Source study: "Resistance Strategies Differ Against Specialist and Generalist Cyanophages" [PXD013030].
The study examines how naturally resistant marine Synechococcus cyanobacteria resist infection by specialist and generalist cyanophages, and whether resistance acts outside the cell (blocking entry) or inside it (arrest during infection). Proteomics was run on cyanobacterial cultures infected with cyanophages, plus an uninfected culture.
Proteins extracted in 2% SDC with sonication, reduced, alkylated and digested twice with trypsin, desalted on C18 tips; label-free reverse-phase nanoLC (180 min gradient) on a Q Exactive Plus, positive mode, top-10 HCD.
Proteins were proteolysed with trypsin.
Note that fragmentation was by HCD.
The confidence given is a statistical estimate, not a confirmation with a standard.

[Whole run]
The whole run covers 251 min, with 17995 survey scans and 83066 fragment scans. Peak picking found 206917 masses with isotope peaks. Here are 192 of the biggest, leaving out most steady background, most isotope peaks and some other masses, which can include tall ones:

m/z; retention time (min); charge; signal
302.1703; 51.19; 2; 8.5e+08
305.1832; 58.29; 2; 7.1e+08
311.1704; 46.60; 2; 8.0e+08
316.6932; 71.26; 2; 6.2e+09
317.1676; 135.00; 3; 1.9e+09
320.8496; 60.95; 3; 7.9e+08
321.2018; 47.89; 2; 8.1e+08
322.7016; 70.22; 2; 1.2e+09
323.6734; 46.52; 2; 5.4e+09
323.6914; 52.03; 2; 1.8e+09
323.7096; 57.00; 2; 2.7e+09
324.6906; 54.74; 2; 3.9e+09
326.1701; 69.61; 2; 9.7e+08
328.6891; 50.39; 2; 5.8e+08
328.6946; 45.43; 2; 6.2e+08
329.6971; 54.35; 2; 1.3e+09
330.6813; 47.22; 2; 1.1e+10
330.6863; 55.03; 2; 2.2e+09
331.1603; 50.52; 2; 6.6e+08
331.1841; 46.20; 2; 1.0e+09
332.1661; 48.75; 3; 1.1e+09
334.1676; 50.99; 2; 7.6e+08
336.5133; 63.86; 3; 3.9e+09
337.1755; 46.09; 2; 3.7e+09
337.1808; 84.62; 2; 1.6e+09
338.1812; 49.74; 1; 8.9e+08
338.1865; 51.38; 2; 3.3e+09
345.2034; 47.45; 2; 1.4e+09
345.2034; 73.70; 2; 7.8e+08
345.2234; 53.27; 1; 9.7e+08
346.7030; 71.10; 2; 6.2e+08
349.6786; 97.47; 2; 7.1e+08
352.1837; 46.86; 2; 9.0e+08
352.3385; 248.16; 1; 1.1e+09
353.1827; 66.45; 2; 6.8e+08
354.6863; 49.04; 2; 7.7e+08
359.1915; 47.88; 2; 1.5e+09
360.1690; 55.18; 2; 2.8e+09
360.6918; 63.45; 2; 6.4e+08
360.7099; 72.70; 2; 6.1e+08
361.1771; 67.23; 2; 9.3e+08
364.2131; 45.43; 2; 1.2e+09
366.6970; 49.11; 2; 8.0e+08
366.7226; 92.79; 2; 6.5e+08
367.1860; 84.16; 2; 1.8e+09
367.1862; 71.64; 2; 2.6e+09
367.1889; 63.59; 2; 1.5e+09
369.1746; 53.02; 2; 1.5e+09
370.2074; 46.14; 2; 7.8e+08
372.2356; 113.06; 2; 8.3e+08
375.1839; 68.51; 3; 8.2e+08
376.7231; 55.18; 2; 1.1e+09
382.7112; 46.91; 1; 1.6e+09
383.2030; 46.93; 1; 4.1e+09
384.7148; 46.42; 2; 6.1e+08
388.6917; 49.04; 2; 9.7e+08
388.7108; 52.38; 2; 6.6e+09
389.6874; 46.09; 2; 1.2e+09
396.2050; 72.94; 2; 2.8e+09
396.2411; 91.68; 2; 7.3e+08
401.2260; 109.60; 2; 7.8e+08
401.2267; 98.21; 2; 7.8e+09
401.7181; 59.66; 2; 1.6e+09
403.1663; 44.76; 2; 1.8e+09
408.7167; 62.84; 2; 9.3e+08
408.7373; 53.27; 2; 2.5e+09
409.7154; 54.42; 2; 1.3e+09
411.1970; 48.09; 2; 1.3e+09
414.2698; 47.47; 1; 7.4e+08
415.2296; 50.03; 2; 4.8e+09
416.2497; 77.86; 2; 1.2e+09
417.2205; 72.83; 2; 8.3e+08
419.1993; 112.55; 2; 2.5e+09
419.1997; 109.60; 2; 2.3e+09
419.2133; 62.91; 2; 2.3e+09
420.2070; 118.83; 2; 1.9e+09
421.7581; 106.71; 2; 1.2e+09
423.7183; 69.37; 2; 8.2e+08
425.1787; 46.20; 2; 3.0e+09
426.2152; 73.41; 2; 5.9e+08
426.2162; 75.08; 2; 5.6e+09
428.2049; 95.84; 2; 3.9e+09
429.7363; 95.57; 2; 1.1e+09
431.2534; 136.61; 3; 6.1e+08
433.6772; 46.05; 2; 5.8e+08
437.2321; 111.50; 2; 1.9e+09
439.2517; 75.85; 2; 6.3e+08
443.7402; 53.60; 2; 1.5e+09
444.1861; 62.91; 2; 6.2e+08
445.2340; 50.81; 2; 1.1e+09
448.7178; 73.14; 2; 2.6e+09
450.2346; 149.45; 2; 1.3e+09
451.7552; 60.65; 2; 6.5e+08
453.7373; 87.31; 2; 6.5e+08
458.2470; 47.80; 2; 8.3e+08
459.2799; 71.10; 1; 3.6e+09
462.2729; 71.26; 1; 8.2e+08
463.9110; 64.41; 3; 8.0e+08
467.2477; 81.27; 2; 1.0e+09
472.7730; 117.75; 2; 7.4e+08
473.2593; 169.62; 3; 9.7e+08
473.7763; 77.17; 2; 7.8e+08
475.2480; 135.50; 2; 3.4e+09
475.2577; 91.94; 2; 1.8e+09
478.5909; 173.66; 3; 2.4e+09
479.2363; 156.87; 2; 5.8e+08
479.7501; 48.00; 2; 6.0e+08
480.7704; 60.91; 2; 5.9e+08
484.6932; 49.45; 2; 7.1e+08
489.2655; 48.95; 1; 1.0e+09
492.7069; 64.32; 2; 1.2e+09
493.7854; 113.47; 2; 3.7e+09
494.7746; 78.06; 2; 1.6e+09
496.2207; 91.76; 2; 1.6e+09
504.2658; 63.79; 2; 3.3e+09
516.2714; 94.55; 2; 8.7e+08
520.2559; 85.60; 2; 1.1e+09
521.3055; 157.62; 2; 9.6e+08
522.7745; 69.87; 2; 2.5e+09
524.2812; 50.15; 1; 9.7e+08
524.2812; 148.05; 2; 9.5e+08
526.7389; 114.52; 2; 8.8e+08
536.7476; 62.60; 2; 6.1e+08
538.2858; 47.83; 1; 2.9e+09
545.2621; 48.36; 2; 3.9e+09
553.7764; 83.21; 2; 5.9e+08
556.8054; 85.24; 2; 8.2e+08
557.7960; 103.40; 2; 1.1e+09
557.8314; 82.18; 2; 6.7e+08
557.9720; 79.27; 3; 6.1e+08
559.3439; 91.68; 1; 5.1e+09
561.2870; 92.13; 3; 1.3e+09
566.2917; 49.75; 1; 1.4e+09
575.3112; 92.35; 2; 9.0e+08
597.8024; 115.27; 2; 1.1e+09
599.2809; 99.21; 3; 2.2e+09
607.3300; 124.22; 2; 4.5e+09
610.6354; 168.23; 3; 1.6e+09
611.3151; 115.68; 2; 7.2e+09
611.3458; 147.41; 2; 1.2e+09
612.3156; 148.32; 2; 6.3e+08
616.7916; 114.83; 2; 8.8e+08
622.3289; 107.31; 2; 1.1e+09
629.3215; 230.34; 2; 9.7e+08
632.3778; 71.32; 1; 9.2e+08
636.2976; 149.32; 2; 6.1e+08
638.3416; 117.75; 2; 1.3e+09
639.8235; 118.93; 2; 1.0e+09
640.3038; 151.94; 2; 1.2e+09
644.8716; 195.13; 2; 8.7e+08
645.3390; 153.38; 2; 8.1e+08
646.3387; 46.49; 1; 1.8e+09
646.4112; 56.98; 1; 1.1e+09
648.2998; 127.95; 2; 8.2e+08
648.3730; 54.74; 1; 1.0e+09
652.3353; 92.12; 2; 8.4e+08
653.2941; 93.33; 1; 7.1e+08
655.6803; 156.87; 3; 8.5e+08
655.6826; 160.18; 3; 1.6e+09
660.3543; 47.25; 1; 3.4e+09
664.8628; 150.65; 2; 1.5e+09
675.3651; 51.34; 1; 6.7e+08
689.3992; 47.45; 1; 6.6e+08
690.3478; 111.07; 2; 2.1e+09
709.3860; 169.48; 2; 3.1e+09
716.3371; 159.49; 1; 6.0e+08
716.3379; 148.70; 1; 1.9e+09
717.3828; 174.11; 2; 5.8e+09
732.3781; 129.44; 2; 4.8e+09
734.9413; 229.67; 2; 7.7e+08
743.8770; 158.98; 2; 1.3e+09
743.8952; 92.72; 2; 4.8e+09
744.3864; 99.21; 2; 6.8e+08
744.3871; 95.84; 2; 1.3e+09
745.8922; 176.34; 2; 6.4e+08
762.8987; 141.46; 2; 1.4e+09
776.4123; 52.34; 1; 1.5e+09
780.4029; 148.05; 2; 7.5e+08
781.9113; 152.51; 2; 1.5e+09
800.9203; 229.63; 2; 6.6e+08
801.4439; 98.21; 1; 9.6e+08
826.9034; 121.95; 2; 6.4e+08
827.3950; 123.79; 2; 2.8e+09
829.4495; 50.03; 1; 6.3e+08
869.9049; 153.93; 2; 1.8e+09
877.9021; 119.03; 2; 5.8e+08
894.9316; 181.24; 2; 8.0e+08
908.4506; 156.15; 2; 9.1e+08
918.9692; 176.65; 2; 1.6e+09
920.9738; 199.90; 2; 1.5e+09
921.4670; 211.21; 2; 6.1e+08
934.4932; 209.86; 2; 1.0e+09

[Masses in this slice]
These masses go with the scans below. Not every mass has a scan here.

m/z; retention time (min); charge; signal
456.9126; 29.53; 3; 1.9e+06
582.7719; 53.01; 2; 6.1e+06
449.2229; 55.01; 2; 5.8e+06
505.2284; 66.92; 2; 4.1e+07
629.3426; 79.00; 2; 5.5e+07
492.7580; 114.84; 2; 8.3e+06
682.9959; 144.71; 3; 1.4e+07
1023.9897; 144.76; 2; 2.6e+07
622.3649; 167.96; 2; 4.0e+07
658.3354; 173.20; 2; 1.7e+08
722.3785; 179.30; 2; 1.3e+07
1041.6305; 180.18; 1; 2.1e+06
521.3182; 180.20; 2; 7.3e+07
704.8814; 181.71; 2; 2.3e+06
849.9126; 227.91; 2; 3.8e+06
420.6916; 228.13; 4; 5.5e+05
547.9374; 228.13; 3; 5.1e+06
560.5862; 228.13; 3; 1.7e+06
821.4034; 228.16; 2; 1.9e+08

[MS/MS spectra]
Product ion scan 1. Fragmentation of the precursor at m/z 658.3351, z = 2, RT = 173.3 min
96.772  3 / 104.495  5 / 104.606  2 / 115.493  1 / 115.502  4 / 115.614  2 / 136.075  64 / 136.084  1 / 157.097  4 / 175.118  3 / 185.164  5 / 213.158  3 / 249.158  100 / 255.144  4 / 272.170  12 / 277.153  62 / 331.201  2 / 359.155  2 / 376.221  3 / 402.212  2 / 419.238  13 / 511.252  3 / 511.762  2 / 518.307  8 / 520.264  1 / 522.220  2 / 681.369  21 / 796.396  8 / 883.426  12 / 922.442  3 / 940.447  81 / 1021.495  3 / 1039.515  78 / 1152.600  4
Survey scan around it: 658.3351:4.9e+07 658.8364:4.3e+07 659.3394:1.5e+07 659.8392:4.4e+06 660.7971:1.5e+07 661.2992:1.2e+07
Match: YLVGSDYVFPR (0.99)
Peak assignments:
96.772  3 ? / 104.495  5 ? / 104.606  2 ? / 115.493  1 ? / 115.502  4 ? / 115.614  2 ? / 136.075  64 imm Y / 136.084  1 ? / 157.097  4 internal VG / 175.118  3 y1 / 185.164  5 internal LV-CO / 213.158  3 internal LV / 249.158  100 a2 / 255.144  4 y2-NH3 / 272.170  12 y2 / 277.153  62 b2 / 331.201  2 ? / 359.155  2 internal VGSD / 376.221  3 b3 / 402.212  2 y3-NH3 / 419.238  13 y3 / 511.252  3 y9-H2O++ / 511.762  2 ? / 518.307  8 y4 / 520.264  1 y9++ / 522.220  2 ? / 681.369  21 y5 / 796.396  8 y6 / 883.426  12 y7 / 922.442  3 y8-H2O / 940.447  81 y8 / 1021.495  3 ? / 1039.515  78 y9 / 1152.600  4 y10

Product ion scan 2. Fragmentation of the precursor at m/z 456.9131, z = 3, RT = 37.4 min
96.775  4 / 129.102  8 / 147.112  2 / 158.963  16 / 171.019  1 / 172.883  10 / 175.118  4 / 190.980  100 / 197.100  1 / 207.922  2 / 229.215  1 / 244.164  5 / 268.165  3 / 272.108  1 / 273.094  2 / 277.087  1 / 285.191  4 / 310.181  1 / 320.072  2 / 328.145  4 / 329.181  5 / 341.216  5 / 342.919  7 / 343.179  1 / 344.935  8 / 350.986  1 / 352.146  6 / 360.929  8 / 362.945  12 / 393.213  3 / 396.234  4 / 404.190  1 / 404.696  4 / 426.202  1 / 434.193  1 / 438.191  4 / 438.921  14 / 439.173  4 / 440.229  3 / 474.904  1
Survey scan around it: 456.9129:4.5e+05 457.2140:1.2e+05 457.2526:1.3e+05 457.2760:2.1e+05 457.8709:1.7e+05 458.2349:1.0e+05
Match: none found

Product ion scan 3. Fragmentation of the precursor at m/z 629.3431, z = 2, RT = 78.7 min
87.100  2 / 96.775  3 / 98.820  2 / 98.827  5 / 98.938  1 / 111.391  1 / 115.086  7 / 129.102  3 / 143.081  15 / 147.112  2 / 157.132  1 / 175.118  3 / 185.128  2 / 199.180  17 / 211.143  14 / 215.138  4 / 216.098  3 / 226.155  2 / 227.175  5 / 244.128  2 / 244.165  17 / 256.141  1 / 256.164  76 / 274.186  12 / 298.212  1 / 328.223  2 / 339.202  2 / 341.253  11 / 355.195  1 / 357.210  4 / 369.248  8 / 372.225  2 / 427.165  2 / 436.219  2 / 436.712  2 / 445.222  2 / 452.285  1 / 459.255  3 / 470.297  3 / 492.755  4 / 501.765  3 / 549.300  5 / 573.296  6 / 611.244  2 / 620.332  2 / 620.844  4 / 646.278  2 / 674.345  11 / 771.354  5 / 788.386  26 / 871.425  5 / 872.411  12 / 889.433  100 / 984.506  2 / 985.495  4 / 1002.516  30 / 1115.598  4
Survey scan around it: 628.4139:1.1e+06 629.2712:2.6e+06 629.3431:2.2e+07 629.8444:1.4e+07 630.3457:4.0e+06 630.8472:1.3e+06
Match: AALITNTNSQPK (0.99)
Peak assignments:
87.100  2 ? / 96.775  3 ? / 98.820  2 ? / 98.827  5 ? / 98.938  1 ? / 111.391  1 ? / 115.086  7 a2 / 129.102  3 y1-H2O / 143.081  15 b2 / 147.112  2 y1 / 157.132  1 internal AL-CO / 175.118  3 ? / 185.128  2 internal AL / 199.180  17 internal LI-CO / 211.143  14 ? / 215.138  4 internal IT / 216.098  3 internal TN / 226.155  2 y2-H2O / 227.175  5 internal LI / 244.128  2 ? / 244.165  17 y2 / 256.141  1 ? / 256.164  76 b3 / 274.186  12 ? / 298.212  1 internal ALI / 328.223  2 internal LIT / 339.202  2 ? / 341.253  11 a4 / 355.195  1 y3-NH3 / 357.210  4 ? / 369.248  8 b4 / 372.225  2 y3 / 427.165  2 ? / 436.219  2 y8-H2O++ / 436.712  2 ? / 445.222  2 y8++ / 452.285  1 b5-H2O / 459.255  3 y4 / 470.297  3 b5 / 492.755  4 y9-H2O++ / 501.765  3 y9++ / 549.300  5 y10-H2O++ / 573.296  6 y5 / 611.244  2 ? / 620.332  2 precursor-H2O++ / 620.844  4 ? / 646.278  2 ? / 674.345  11 y6 / 771.354  5 y7-NH3 / 788.386  26 y7 / 871.425  5 y8-H2O / 872.411  12 y8-NH3 / 889.433  100 y8 / 984.506  2 y9-H2O / 985.495  4 y9-NH3 / 1002.516  30 y9 / 1115.598  4 y10

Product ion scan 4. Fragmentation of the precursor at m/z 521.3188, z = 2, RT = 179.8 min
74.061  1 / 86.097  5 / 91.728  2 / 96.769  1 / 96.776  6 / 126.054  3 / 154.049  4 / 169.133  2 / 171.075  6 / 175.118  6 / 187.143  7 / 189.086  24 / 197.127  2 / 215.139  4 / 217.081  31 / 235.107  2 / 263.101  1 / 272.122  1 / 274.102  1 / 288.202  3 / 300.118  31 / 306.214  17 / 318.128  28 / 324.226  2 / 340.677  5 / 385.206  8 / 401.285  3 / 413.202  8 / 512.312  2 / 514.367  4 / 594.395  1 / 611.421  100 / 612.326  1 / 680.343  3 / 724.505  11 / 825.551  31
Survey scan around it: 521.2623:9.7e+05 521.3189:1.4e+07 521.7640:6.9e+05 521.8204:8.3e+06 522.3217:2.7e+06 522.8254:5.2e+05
Match: SETLPLLLR (0.99)
Peak assignments:
74.061  1 imm T / 86.097  5 imm L/I / 91.728  2 ? / 96.769  1 ? / 96.776  6 ? / 126.054  3 ? / 154.049  4 ? / 169.133  2 ? / 171.075  6 ? / 175.118  6 y1 / 187.143  7 internal TL-CO / 189.086  24 a2 / 197.127  2 internal TL-H2O / 215.139  4 internal TL / 217.081  31 b2 / 235.107  2 ? / 263.101  1 ? / 272.122  1 ? / 274.102  1 ? / 288.202  3 y2 / 300.118  31 b3-H2O / 306.214  17 y5++ / 318.128  28 b3 / 324.226  2 internal LPL / 340.677  5 ? / 385.206  8 ? / 401.285  3 y3 / 413.202  8 b4-H2O / 512.312  2 precursor-H2O++ / 514.367  4 y4 / 594.395  1 y5-NH3 / 611.421  100 y5 / 612.326  1 ? / 680.343  3 ? / 724.505  11 y6 / 825.551  31 y7

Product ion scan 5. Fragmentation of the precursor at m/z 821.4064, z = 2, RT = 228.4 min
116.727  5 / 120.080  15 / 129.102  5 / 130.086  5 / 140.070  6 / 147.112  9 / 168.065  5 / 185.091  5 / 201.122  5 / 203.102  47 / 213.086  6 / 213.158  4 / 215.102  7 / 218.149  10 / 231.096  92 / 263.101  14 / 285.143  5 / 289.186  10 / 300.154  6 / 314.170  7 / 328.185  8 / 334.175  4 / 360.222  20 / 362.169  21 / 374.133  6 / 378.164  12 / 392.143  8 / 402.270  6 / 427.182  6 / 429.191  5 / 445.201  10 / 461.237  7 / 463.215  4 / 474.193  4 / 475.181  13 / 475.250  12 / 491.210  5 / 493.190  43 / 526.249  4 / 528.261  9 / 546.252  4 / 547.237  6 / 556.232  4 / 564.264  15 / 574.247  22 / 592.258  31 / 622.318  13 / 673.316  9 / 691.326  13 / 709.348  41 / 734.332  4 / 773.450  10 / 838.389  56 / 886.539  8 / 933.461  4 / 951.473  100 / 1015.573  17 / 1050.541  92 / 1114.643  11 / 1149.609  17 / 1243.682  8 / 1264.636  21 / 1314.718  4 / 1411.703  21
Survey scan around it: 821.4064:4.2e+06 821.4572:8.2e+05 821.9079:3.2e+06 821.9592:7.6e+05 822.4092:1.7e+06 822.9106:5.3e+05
Match: TEFDVVLESFDAAAK (0.99)
Peak assignments:
116.727  5 ? / 120.080  15 imm F / 129.102  5 y1-H2O / 130.086  5 y1-NH3 / 140.070  6 ? / 147.112  9 y1 / 168.065  5 ? / 185.091  5 ? / 201.122  5 y2-NH3 / 203.102  47 a2 / 213.086  6 b2-H2O / 213.158  4 internal VL / 215.102  7 internal DV / 218.149  10 y2 / 231.096  92 b2 / 263.101  14 internal FD / 285.143  5 ? / 289.186  10 y3 / 300.154  6 ? / 314.170  7 internal DVV / 328.185  8 ? / 334.175  4 ? / 360.222  20 y4 / 362.169  21 internal FDV / 374.133  6 internal EFD-H2O / 378.164  12 b3 / 392.143  8 internal EFD / 402.270  6 ? / 427.182  6 ? / 429.191  5 ? / 445.201  10 ? / 461.237  7 internal FDVV / 463.215  4 ? / 474.193  4 ? / 475.181  13 b4-H2O / 475.250  12 y5 / 491.210  5 internal EFDV / 493.190  43 b4 / 526.249  4 ? / 528.261  9 ? / 546.252  4 ? / 547.237  6 ? / 556.232  4 ? / 564.264  15 a5 / 574.247  22 b5-H2O / 592.258  31 b5 / 622.318  13 y6 / 673.316  9 b6-H2O / 691.326  13 b6 / 709.348  41 y7 / 734.332  4 ? / 773.450  10 ? / 838.389  56 y8 / 886.539  8 ? / 933.461  4 ? / 951.473  100 y9 / 1015.573  17 ? / 1050.541  92 y10 / 1114.643  11 ? / 1149.609  17 y11 / 1243.682  8 ? / 1264.636  21 y12 / 1314.718  4 ? / 1411.703  21 y13

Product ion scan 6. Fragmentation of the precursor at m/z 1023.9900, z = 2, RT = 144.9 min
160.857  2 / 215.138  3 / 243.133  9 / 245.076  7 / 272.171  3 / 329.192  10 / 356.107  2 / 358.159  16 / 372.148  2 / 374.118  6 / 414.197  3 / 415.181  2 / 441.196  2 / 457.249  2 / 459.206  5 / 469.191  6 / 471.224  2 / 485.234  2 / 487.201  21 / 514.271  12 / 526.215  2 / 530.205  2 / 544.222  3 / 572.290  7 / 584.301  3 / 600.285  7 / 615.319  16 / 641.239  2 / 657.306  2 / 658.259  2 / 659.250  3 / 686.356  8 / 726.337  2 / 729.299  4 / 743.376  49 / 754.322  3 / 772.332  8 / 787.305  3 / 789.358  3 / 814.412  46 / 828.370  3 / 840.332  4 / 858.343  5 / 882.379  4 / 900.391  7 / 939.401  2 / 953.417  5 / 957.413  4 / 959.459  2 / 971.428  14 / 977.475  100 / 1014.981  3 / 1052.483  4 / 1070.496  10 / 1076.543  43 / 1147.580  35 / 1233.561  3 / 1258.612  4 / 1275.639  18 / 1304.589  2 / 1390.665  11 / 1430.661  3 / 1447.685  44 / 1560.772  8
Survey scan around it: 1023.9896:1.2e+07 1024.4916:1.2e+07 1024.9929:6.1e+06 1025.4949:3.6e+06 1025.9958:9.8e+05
Match: IEDELGDQAVYAGATGQGPR (0.99)
Peak assignments:
160.857  2 ? / 215.138  3 a2 / 243.133  9 b2 / 245.076  7 internal ED / 272.171  3 y2 / 329.192  10 y3 / 356.107  2 internal EDE-H2O / 358.159  16 b3 / 372.148  2 internal GDQA / 374.118  6 internal EDE / 414.197  3 internal LGDQ / 415.181  2 internal DELG / 441.196  2 ? / 457.249  2 y4 / 459.206  5 a4 / 469.191  6 b4-H2O / 471.224  2 ? / 485.234  2 ? / 487.201  21 b4 / 514.271  12 y5 / 526.215  2 ? / 530.205  2 ? / 544.222  3 ? / 572.290  7 a5 / 584.301  3 ? / 600.285  7 b5 / 615.319  16 y6 / 641.239  2 ? / 657.306  2 b6 / 658.259  2 ? / 659.250  3 ? / 686.356  8 y7 / 726.337  2 ? / 729.299  4 ? / 743.376  49 y8 / 754.322  3 b7-H2O / 772.332  8 b7 / 787.305  3 ? / 789.358  3 ? / 814.412  46 y9 / 828.370  3 ? / 840.332  4 ? / 858.343  5 ? / 882.379  4 b8-H2O / 900.391  7 b8 / 939.401  2 ? / 953.417  5 b9-H2O / 957.413  4 ? / 959.459  2 y10-H2O / 971.428  14 b9 / 977.475  100 y10 / 1014.981  3 precursor-H2O++ / 1052.483  4 b10-H2O / 1070.496  10 b10 / 1076.543  43 y11 / 1147.580  35 y12 / 1233.561  3 b11 / 1258.612  4 y13-NH3 / 1275.639  18 y13 / 1304.589  2 b12 / 1390.665  11 y14 / 1430.661  3 y15-NH3 / 1447.685  44 y15 / 1560.772  8 y16

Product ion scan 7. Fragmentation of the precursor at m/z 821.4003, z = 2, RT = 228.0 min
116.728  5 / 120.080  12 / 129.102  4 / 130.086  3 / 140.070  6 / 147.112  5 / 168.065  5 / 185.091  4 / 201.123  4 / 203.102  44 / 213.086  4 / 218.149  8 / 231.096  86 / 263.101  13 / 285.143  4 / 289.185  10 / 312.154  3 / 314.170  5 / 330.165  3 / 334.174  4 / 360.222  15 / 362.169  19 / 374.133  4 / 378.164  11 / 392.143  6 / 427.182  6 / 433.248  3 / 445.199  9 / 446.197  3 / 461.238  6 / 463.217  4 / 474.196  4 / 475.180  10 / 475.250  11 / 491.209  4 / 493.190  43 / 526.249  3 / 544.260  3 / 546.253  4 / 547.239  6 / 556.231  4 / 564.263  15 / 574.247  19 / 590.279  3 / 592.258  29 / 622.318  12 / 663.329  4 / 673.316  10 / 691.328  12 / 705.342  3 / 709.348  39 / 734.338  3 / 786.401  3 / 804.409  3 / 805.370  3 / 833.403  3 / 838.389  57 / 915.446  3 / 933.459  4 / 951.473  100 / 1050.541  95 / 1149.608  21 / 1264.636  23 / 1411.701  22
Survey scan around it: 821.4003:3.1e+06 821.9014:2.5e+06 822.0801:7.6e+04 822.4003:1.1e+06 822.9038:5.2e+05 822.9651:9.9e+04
Same precursor as scan 5 and at about the same time. Recurring here: scan 5's y6, y7, y8, y9, y10, y11, y12 and y13.
Match: TEFDVVLESFDAAAK (0.99)
Peak assignments:
116.728  5 ? / 120.080  12 imm F / 129.102  4 y1-H2O / 130.086  3 y1-NH3 / 140.070  6 ? / 147.112  5 y1 / 168.065  5 ? / 185.091  4 ? / 201.123  4 y2-NH3 / 203.102  44 a2 / 213.086  4 b2-H2O / 218.149  8 y2 / 231.096  86 b2 / 263.101  13 internal FD / 285.143  4 ? / 289.185  10 y3 / 312.154  3 internal LES-H2O / 314.170  5 internal DVV / 330.165  3 internal LES / 334.174  4 ? / 360.222  15 y4 / 362.169  19 internal FDV / 374.133  4 internal EFD-H2O / 378.164  11 b3 / 392.143  6 internal EFD / 427.182  6 ? / 433.248  3 ? / 445.199  9 ? / 446.197  3 ? / 461.238  6 internal FDVV / 463.217  4 ? / 474.196  4 ? / 475.180  10 b4-H2O / 475.250  11 y5 / 491.209  4 internal EFDV / 493.190  43 b4 / 526.249  3 ? / 544.260  3 ? / 546.253  4 ? / 547.239  6 ? / 556.231  4 ? / 564.263  15 a5 / 574.247  19 b5-H2O / 590.279  3 ? / 592.258  29 b5 / 622.318  12 y6 / 663.329  4 a6 / 673.316  10 b6-H2O / 691.328  12 b6 / 705.342  3 ? / 709.348  39 y7 / 734.338  3 ? / 786.401  3 b7-H2O / 804.409  3 b7 / 805.370  3 ? / 833.403  3 ? / 838.389  57 y8 / 915.446  3 b8-H2O / 933.459  4 b8 / 951.473  100 y9 / 1050.541  95 y10 / 1149.608  21 y11 / 1264.636  23 y12 / 1411.701  22 y13

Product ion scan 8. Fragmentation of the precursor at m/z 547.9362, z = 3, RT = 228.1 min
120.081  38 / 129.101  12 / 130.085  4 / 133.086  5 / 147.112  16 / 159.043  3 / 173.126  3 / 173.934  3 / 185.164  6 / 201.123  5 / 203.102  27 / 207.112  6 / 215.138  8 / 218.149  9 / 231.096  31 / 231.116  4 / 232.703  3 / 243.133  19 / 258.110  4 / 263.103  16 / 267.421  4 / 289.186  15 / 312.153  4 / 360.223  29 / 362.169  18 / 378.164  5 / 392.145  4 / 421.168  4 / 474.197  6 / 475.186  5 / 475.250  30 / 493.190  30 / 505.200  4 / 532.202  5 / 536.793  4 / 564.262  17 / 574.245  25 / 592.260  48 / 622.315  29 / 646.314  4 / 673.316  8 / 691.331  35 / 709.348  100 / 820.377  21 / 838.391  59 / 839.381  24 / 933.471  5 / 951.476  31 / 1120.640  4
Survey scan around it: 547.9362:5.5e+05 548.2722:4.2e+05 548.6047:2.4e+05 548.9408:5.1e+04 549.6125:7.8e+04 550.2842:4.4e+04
Same neutral mass as scan 7, at another charge and at about the same time. Recurring here: scan 7's y2, y3, y4, y5, y6, y7, y8 and y9.
Match: TEFDVVLESFDAAAK (0.99)
Peak assignments:
120.081  38 imm F / 129.101  12 y1-H2O / 130.085  4 y1-NH3 / 133.086  5 ? / 147.112  16 y1 / 159.043  3 ? / 173.126  3 ? / 173.934  3 ? / 185.164  6 ? / 201.123  5 y2-NH3 / 203.102  27 a2 / 207.112  6 ? / 215.138  8 internal LE-CO / 218.149  9 y2 / 231.096  31 b2 / 231.116  4 ? / 232.703  3 ? / 243.133  19 internal LE / 258.110  4 internal DAA / 263.103  16 internal FD / 267.421  4 ? / 289.186  15 y3 / 312.153  4 ? / 360.223  29 y4 / 362.169  18 internal FDV / 378.164  5 b3 / 392.145  4 internal EFD / 421.168  4 internal SFDA / 474.197  6 ? / 475.186  5 b4-H2O / 475.250  30 y5 / 493.190  30 b4 / 505.200  4 ? / 532.202  5 ? / 536.793  4 ? / 564.262  17 a5 / 574.245  25 b5-H2O / 592.260  48 b5 / 622.315  29 y6 / 646.314  4 ? / 673.316  8 b6-H2O / 691.331  35 b6 / 709.348  100 y7 / 820.377  21 y8-H2O / 838.391  59 y8 / 839.381  24 ? / 933.471  5 ? / 951.476  31 y9 / 1120.640  4 ?

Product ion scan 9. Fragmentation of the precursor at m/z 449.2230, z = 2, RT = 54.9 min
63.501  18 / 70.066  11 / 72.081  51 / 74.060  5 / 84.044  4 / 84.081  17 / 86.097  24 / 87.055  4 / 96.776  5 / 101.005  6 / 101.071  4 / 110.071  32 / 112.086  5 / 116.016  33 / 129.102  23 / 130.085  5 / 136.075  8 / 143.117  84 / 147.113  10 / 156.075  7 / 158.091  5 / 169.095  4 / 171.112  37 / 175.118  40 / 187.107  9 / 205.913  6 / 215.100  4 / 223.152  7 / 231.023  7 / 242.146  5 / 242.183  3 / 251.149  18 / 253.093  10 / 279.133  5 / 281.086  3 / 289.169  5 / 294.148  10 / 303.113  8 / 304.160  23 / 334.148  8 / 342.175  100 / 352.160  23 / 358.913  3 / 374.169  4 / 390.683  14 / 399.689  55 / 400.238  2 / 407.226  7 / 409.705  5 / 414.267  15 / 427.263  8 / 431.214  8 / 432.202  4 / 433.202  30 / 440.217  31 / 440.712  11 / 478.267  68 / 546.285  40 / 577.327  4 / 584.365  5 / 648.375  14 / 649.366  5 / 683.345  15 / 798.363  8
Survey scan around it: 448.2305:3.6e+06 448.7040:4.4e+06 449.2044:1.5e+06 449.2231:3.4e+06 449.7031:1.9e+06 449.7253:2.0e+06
Match: VDHIEER (0.99)
Peak assignments:
63.501  18 ? / 70.066  11 ? / 72.081  51 imm V / 74.060  5 ? / 84.044  4 imm E-H2O / 84.081  17 ? / 86.097  24 imm L/I / 87.055  4 ? / 96.776  5 ? / 101.005  6 ? / 101.071  4 ? / 110.071  32 imm H / 112.086  5 imm R-NH3 / 116.016  33 ? / 129.102  23 ? / 130.085  5 ? / 136.075  8 ? / 143.117  84 ? / 147.113  10 ? / 156.075  7 ? / 158.091  5 y1-NH3 / 169.095  4 ? / 171.112  37 ? / 175.118  40 y1 / 187.107  9 a2 / 205.913  6 ? / 215.100  4 b2 / 223.152  7 internal HI-CO / 231.023  7 ? / 242.146  5 ? / 242.183  3 ? / 251.149  18 internal HI / 253.093  10 internal DH / 279.133  5 ? / 281.086  3 ? / 289.169  5 ? / 294.148  10 ? / 303.113  8 ? / 304.160  23 y2 / 334.148  8 b3-H2O / 342.175  100 y5++ / 352.160  23 b3 / 358.913  3 ? / 374.169  4 ? / 390.683  14 y6-H2O++ / 399.689  55 y6++ / 400.238  2 ? / 407.226  7 ? / 409.705  5 ? / 414.267  15 ? / 427.263  8 ? / 431.214  8 ? / 432.202  4 ? / 433.202  30 y3 / 440.217  31 precursor-H2O++ / 440.712  11 precursor-NH3++ / 478.267  68 ? / 546.285  40 y4 / 577.327  4 ? / 584.365  5 ? / 648.375  14 ? / 649.366  5 ? / 683.345  15 y5 / 798.363  8 y6

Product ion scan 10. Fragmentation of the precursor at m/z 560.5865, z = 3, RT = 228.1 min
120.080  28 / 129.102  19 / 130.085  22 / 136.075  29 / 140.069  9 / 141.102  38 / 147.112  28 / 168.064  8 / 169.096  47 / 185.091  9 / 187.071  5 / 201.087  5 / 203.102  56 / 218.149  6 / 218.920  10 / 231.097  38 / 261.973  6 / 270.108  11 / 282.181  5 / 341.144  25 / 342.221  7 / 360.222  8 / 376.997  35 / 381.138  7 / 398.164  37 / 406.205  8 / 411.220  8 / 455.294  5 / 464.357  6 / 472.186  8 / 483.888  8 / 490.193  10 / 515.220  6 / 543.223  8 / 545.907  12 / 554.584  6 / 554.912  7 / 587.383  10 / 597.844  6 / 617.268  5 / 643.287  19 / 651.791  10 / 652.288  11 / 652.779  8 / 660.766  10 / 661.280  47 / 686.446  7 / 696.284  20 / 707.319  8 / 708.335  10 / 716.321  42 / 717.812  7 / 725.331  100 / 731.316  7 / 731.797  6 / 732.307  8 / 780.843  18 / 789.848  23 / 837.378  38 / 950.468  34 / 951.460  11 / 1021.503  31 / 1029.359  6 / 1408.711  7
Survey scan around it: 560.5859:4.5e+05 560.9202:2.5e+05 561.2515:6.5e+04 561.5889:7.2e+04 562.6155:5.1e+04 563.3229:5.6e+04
Compared with scan 5, the neutral mass is about 37.94 Da heavier. Shared peaks include that scan's b2, y1, y2, y4 and y9.
Match: TEFDVVLESFDAAAK with a calcium ion in place of two protons (+37.947 Da); the site is not settled (0.90)
Peak assignments:
120.080  28 imm F / 129.102  19 y1-H2O / 130.085  22 y1-NH3 / 136.075  29 ? / 140.069  9 ? / 141.102  38 ? / 147.112  28 y1 / 168.064  8 ? / 169.096  47 ? / 185.091  9 ? / 187.071  5 ? / 201.087  5 ? / 203.102  56 a2 / 218.149  6 y2 / 218.920  10 ? / 231.097  38 b2 / 261.973  6 ? / 270.108  11 ? / 282.181  5 ? / 341.144  25 ? / 342.221  7 ? / 360.222  8 y4 / 376.997  35 ? / 381.138  7 ? / 398.164  37 ? / 406.205  8 ? / 411.220  8 ? / 455.294  5 ? / 464.357  6 ? / 472.186  8 ? / 483.888  8 y13+++ / 490.193  10 ? / 515.220  6 ? / 543.223  8 ? / 545.907  12 ? / 554.584  6 precursor-H2O+++ / 554.912  7 precursor-NH3+++ / 587.383  10 ? / 597.844  6 ? / 617.268  5 ? / 643.287  19 y12-NH3++ / 651.791  10 y12++ / 652.288  11 y12++ iso1 / 652.779  8 ? / 660.766  10 ? / 661.280  47 ? / 686.446  7 ? / 696.284  20 ? / 707.319  8 ? / 708.335  10 ? / 716.321  42 y13-H2O++ / 717.812  7 ? / 725.331  100 y13++ / 731.316  7 ? / 731.797  6 ? / 732.307  8 ? / 780.843  18 y14-H2O++ / 789.848  23 y14++ / 837.378  38 ? / 950.468  34 ? / 951.460  11 y9 / 1021.503  31 ? / 1029.359  6 ? / 1408.711  7 ?

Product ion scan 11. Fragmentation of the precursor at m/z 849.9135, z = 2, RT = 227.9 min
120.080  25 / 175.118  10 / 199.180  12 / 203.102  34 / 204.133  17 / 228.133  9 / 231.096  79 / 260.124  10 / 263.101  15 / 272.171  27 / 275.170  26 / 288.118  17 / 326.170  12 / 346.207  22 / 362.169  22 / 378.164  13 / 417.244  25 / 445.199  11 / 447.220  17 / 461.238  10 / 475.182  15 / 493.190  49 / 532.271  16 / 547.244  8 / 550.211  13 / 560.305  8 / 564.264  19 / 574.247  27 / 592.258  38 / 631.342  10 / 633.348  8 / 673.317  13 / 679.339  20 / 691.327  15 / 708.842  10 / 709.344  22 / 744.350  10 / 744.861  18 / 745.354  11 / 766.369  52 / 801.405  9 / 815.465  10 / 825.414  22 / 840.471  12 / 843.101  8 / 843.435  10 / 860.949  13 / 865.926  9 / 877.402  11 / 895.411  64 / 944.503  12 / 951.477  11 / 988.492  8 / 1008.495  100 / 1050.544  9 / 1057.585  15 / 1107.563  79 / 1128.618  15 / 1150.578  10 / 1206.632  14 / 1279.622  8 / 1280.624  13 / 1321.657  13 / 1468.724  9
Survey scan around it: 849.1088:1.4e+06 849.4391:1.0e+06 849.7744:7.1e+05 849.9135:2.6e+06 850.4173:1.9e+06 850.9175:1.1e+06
Match: none found

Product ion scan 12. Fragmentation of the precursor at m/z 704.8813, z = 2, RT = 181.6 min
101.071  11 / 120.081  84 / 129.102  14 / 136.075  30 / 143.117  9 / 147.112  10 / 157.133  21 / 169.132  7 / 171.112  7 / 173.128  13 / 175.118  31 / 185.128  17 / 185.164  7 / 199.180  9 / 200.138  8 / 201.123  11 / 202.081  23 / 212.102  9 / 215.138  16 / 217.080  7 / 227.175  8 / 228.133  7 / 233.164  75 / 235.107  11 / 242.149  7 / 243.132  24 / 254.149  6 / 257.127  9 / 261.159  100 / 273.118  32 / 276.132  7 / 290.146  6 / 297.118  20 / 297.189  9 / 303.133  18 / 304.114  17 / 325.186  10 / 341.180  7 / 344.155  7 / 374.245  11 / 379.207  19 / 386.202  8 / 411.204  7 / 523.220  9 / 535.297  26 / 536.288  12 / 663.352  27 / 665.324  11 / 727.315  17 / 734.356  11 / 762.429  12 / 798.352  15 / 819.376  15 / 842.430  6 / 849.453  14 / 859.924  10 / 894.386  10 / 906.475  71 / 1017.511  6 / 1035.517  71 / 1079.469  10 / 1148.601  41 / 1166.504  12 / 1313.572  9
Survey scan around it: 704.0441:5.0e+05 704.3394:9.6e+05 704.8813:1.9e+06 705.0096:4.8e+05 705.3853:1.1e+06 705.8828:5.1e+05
Match: FLIEGSVQGVGFR (0.99)
Peak assignments:
101.071  11 imm Q / 120.081  84 imm F / 129.102  14 ? / 136.075  30 ? / 143.117  9 ? / 147.112  10 ? / 157.133  21 ? / 169.132  7 ? / 171.112  7 ? / 173.128  13 ? / 175.118  31 y1 / 185.128  17 ? / 185.164  7 ? / 199.180  9 internal LI-CO / 200.138  8 internal VQ-CO / 201.123  11 ? / 202.081  23 ? / 212.102  9 ? / 215.138  16 internal IE-CO / 217.080  7 ? / 227.175  8 internal LI / 228.133  7 internal VQ / 233.164  75 a2 / 235.107  11 ? / 242.149  7 ? / 243.132  24 internal IE / 254.149  6 ? / 257.127  9 ? / 261.159  100 b2 / 273.118  32 ? / 276.132  7 ? / 290.146  6 ? / 297.118  20 ? / 297.189  9 ? / 303.133  18 ? / 304.114  17 ? / 325.186  10 ? / 341.180  7 ? / 344.155  7 ? / 374.245  11 b3 / 379.207  19 y3 / 386.202  8 ? / 411.204  7 ? / 523.220  9 ? / 535.297  26 y5 / 536.288  12 ? / 663.352  27 y6 / 665.324  11 ? / 727.315  17 ? / 734.356  11 ? / 762.429  12 y7 / 798.352  15 ? / 819.376  15 ? / 842.430  6 ? / 849.453  14 y8 / 859.924  10 ? / 894.386  10 ? / 906.475  71 y9 / 1017.511  6 y10-H2O / 1035.517  71 y10 / 1079.469  10 ? / 1148.601  41 y11 / 1166.504  12 ? / 1313.572  9 ?

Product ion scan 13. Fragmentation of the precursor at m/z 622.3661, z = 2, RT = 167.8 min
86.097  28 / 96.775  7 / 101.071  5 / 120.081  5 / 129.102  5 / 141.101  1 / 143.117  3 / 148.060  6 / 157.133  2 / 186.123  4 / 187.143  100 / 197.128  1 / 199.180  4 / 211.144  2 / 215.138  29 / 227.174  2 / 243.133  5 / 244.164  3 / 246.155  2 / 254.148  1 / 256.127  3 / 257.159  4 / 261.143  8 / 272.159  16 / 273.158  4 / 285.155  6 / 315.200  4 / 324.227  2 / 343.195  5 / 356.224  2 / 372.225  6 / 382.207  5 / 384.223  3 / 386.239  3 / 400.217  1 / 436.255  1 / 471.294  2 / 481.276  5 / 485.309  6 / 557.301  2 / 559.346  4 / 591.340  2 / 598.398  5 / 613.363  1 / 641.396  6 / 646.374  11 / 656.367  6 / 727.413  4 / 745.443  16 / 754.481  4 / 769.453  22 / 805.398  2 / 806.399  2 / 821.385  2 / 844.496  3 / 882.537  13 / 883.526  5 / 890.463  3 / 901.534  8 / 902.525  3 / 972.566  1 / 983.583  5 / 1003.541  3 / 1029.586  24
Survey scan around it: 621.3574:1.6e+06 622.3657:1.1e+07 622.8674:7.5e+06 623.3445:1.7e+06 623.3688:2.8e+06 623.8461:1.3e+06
Match: TIGAGVVSK(+57.02)IIE (0.75)
Peak assignments:
86.097  28 imm L/I / 96.775  7 ? / 101.071  5 ? / 120.081  5 ? / 129.102  5 ? / 141.101  1 ? / 143.117  3 ? / 148.060  6 y1 / 157.133  2 ? / 186.123  4 ? / 187.143  100 a2 / 197.128  1 b2-H2O / 199.180  4 internal II-CO / 211.144  2 ? / 215.138  29 b2 / 227.174  2 internal II / 243.133  5 y2-H2O / 244.164  3 a3 / 246.155  2 ? / 254.148  1 b3-H2O / 256.127  3 ? / 257.159  4 ? / 261.143  8 y2 / 272.159  16 b3 / 273.158  4 ? / 285.155  6 internal GAGV / 315.200  4 a4 / 324.227  2 ? / 343.195  5 b4 / 356.224  2 ? / 372.225  6 a5 / 382.207  5 b5-H2O / 384.223  3 ? / 386.239  3 internal SK(+57.02)I / 400.217  1 b5 / 436.255  1 ? / 471.294  2 ? / 481.276  5 b6-H2O / 485.309  6 internal VSK(+57.02)I / 557.301  2 ? / 559.346  4 y4 / 591.340  2 ? / 598.398  5 ? / 613.363  1 precursor-H2O++ / 641.396  6 ? / 646.374  11 y5 / 656.367  6 ? / 727.413  4 ? / 745.443  16 y6 / 754.481  4 ? / 769.453  22 ? / 805.398  2 ? / 806.399  2 ? / 821.385  2 ? / 844.496  3 ? / 882.537  13 ? / 883.526  5 y8-H2O / 890.463  3 ? / 901.534  8 y8 / 902.525  3 ? / 972.566  1 y9 / 983.583  5 b10 / 1003.541  3 ? / 1029.586  24 y10

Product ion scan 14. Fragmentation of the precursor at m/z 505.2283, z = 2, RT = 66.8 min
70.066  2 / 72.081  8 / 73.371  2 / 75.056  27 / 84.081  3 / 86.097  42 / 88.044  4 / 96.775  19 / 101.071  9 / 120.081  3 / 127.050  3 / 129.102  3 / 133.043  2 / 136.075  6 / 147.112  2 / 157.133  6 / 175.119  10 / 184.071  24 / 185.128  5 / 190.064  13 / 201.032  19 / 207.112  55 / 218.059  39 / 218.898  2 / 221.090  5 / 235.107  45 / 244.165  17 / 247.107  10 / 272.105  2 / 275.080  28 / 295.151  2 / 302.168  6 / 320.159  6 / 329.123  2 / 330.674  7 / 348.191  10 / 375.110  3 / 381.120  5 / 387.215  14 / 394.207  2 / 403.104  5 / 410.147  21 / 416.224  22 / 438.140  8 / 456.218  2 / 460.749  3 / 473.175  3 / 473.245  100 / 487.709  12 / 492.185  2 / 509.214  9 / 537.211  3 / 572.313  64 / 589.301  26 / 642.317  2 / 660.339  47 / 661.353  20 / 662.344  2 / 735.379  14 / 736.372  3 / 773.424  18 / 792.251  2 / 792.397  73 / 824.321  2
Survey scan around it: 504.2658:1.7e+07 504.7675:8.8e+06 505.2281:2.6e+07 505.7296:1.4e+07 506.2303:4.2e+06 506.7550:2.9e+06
Match: GC(+57.02)GYVGPSGR (0.99)
Peak assignments:
70.066  2 imm P / 72.081  8 imm V / 73.371  2 ? / 75.056  27 ? / 84.081  3 ? / 86.097  42 ? / 88.044  4 ? / 96.775  19 ? / 101.071  9 ? / 120.081  3 ? / 127.050  3 ? / 129.102  3 ? / 133.043  2 imm C(cam) / 136.075  6 imm Y / 147.112  2 ? / 157.133  6 ? / 175.119  10 y1 / 184.071  24 ? / 185.128  5 ? / 190.064  13 a2 / 201.032  19 ? / 207.112  55 ? / 218.059  39 b2 / 218.898  2 ? / 221.090  5 internal GY / 235.107  45 ? / 244.165  17 ? / 247.107  10 ? / 272.105  2 ? / 275.080  28 b3 / 295.151  2 ? / 302.168  6 ? / 320.159  6 internal GYV / 329.123  2 ? / 330.674  7 ? / 348.191  10 ? / 375.110  3 ? / 381.120  5 internal C(+57.02)GY / 387.215  14 ? / 394.207  2 ? / 403.104  5 ? / 410.147  21 a4 / 416.224  22 y4 / 438.140  8 b4 / 456.218  2 y5-NH3 / 460.749  3 ? / 473.175  3 ? / 473.245  100 y5 / 487.709  12 ? / 492.185  2 ? / 509.214  9 a5 / 537.211  3 b5 / 572.313  64 y6 / 589.301  26 ? / 642.317  2 ? / 660.339  47 ? / 661.353  20 ? / 662.344  2 ? / 735.379  14 y7 / 736.372  3 ? / 773.424  18 ? / 792.251  2 ? / 792.397  73 y8 / 824.321  2 ?
Probable second peptide in the scan: SFIADGNKR (2+, m/z 504.27): b2 at 235.107; b3 at 348.191; y5 at 589.301; y6 at 660.339; y7 at 773.424

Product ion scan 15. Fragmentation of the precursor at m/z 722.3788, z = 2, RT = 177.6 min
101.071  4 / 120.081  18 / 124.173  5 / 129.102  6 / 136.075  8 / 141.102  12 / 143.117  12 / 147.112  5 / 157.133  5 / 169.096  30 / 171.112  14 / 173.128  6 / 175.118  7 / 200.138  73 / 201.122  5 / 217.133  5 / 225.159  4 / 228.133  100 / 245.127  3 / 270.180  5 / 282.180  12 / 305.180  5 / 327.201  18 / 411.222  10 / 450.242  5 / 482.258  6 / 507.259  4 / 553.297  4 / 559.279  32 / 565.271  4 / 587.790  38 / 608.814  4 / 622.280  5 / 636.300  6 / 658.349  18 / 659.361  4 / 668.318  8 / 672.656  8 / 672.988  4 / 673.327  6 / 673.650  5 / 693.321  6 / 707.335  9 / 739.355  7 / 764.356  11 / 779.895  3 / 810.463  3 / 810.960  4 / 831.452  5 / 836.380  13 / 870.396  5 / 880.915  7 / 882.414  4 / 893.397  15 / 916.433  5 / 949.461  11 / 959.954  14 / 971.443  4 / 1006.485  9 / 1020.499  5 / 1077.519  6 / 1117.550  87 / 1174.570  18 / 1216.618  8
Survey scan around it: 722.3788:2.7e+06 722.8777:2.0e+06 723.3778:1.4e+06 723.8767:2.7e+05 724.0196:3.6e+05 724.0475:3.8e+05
Match: not identified

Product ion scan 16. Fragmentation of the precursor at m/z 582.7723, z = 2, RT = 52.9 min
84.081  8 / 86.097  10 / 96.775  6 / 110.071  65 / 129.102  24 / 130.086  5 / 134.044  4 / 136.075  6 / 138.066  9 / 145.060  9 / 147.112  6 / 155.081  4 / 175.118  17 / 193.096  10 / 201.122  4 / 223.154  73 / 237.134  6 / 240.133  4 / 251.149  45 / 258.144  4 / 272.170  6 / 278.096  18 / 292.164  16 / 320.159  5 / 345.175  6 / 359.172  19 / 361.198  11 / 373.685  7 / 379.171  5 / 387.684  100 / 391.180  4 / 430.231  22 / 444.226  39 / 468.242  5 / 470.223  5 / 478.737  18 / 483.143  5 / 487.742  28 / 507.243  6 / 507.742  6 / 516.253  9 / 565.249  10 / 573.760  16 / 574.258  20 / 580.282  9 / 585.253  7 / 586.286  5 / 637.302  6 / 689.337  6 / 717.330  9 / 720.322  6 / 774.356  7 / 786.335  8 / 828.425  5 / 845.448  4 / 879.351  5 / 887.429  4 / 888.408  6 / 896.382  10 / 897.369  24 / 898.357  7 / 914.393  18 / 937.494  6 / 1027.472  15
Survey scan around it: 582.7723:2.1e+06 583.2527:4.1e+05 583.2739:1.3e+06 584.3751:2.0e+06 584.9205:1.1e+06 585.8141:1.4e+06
Match: HIQSNHGLSGD (0.99)
Peak assignments:
84.081  8 ? / 86.097  10 imm L/I / 96.775  6 ? / 110.071  65 imm H / 129.102  24 ? / 130.086  5 ? / 134.044  4 y1 / 136.075  6 ? / 138.066  9 ? / 145.060  9 internal SG / 147.112  6 ? / 155.081  4 ? / 175.118  17 ? / 193.096  10 ? / 201.122  4 internal LS / 223.154  73 a2 / 237.134  6 ? / 240.133  4 internal GLS-H2O / 251.149  45 b2 / 258.144  4 internal GLS / 272.170  6 ? / 278.096  18 y3 / 292.164  16 ? / 320.159  5 ? / 345.175  6 ? / 359.172  19 b6++ / 361.198  11 b3-H2O / 373.685  7 ? / 379.171  5 b7-NH3++ / 387.684  100 b7++ / 391.180  4 y4 / 430.231  22 ? / 444.226  39 b8++ / 468.242  5 ? / 470.223  5 ? / 478.737  18 b9-H2O++ / 483.143  5 ? / 487.742  28 b9++ / 507.243  6 b10-H2O++ / 507.742  6 b10-NH3++ / 516.253  9 b10++ / 565.249  10 ? / 573.760  16 precursor-H2O++ / 574.258  20 precursor-NH3++ / 580.282  9 b5 / 585.253  7 y6 / 586.286  5 ? / 637.302  6 ? / 689.337  6 ? / 717.330  9 b6 / 720.322  6 ? / 774.356  7 b7 / 786.335  8 y8 / 828.425  5 ? / 845.448  4 ? / 879.351  5 ? / 887.429  4 ? / 888.408  6 ? / 896.382  10 y9-H2O / 897.369  24 y9-NH3 / 898.357  7 ? / 914.393  18 y9 / 937.494  6 ? / 1027.472  15 y10

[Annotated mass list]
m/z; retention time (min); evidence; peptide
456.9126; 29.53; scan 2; unassigned
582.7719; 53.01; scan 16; HIQSNHGLSGD
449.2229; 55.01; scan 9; VDHIEER
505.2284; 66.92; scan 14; GC(+57.02)GYVGPSGR
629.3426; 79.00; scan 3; AALITNTNSQPK
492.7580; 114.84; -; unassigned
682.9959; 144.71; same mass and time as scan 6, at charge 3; IEDELGDQAVYAGATGQGPR
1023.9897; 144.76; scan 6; IEDELGDQAVYAGATGQGPR
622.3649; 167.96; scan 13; TIGAGVVSK(+57.02)IIE (uncertain)
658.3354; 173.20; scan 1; YLVGSDYVFPR
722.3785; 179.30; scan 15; unassigned
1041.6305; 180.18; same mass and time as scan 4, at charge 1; SETLPLLLR
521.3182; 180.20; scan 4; SETLPLLLR
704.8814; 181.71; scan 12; FLIEGSVQGVGFR
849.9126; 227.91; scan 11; unassigned
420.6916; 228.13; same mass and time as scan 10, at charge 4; TEFDVVLESFDAAAK, carrying a calcium ion in place of two protons (+37.947 Da) at an undetermined site
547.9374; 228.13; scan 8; TEFDVVLESFDAAAK
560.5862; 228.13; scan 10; TEFDVVLESFDAAAK with a calcium ion in place of two protons (+37.947 Da) (unlocalised)
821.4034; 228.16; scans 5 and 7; TEFDVVLESFDAAAK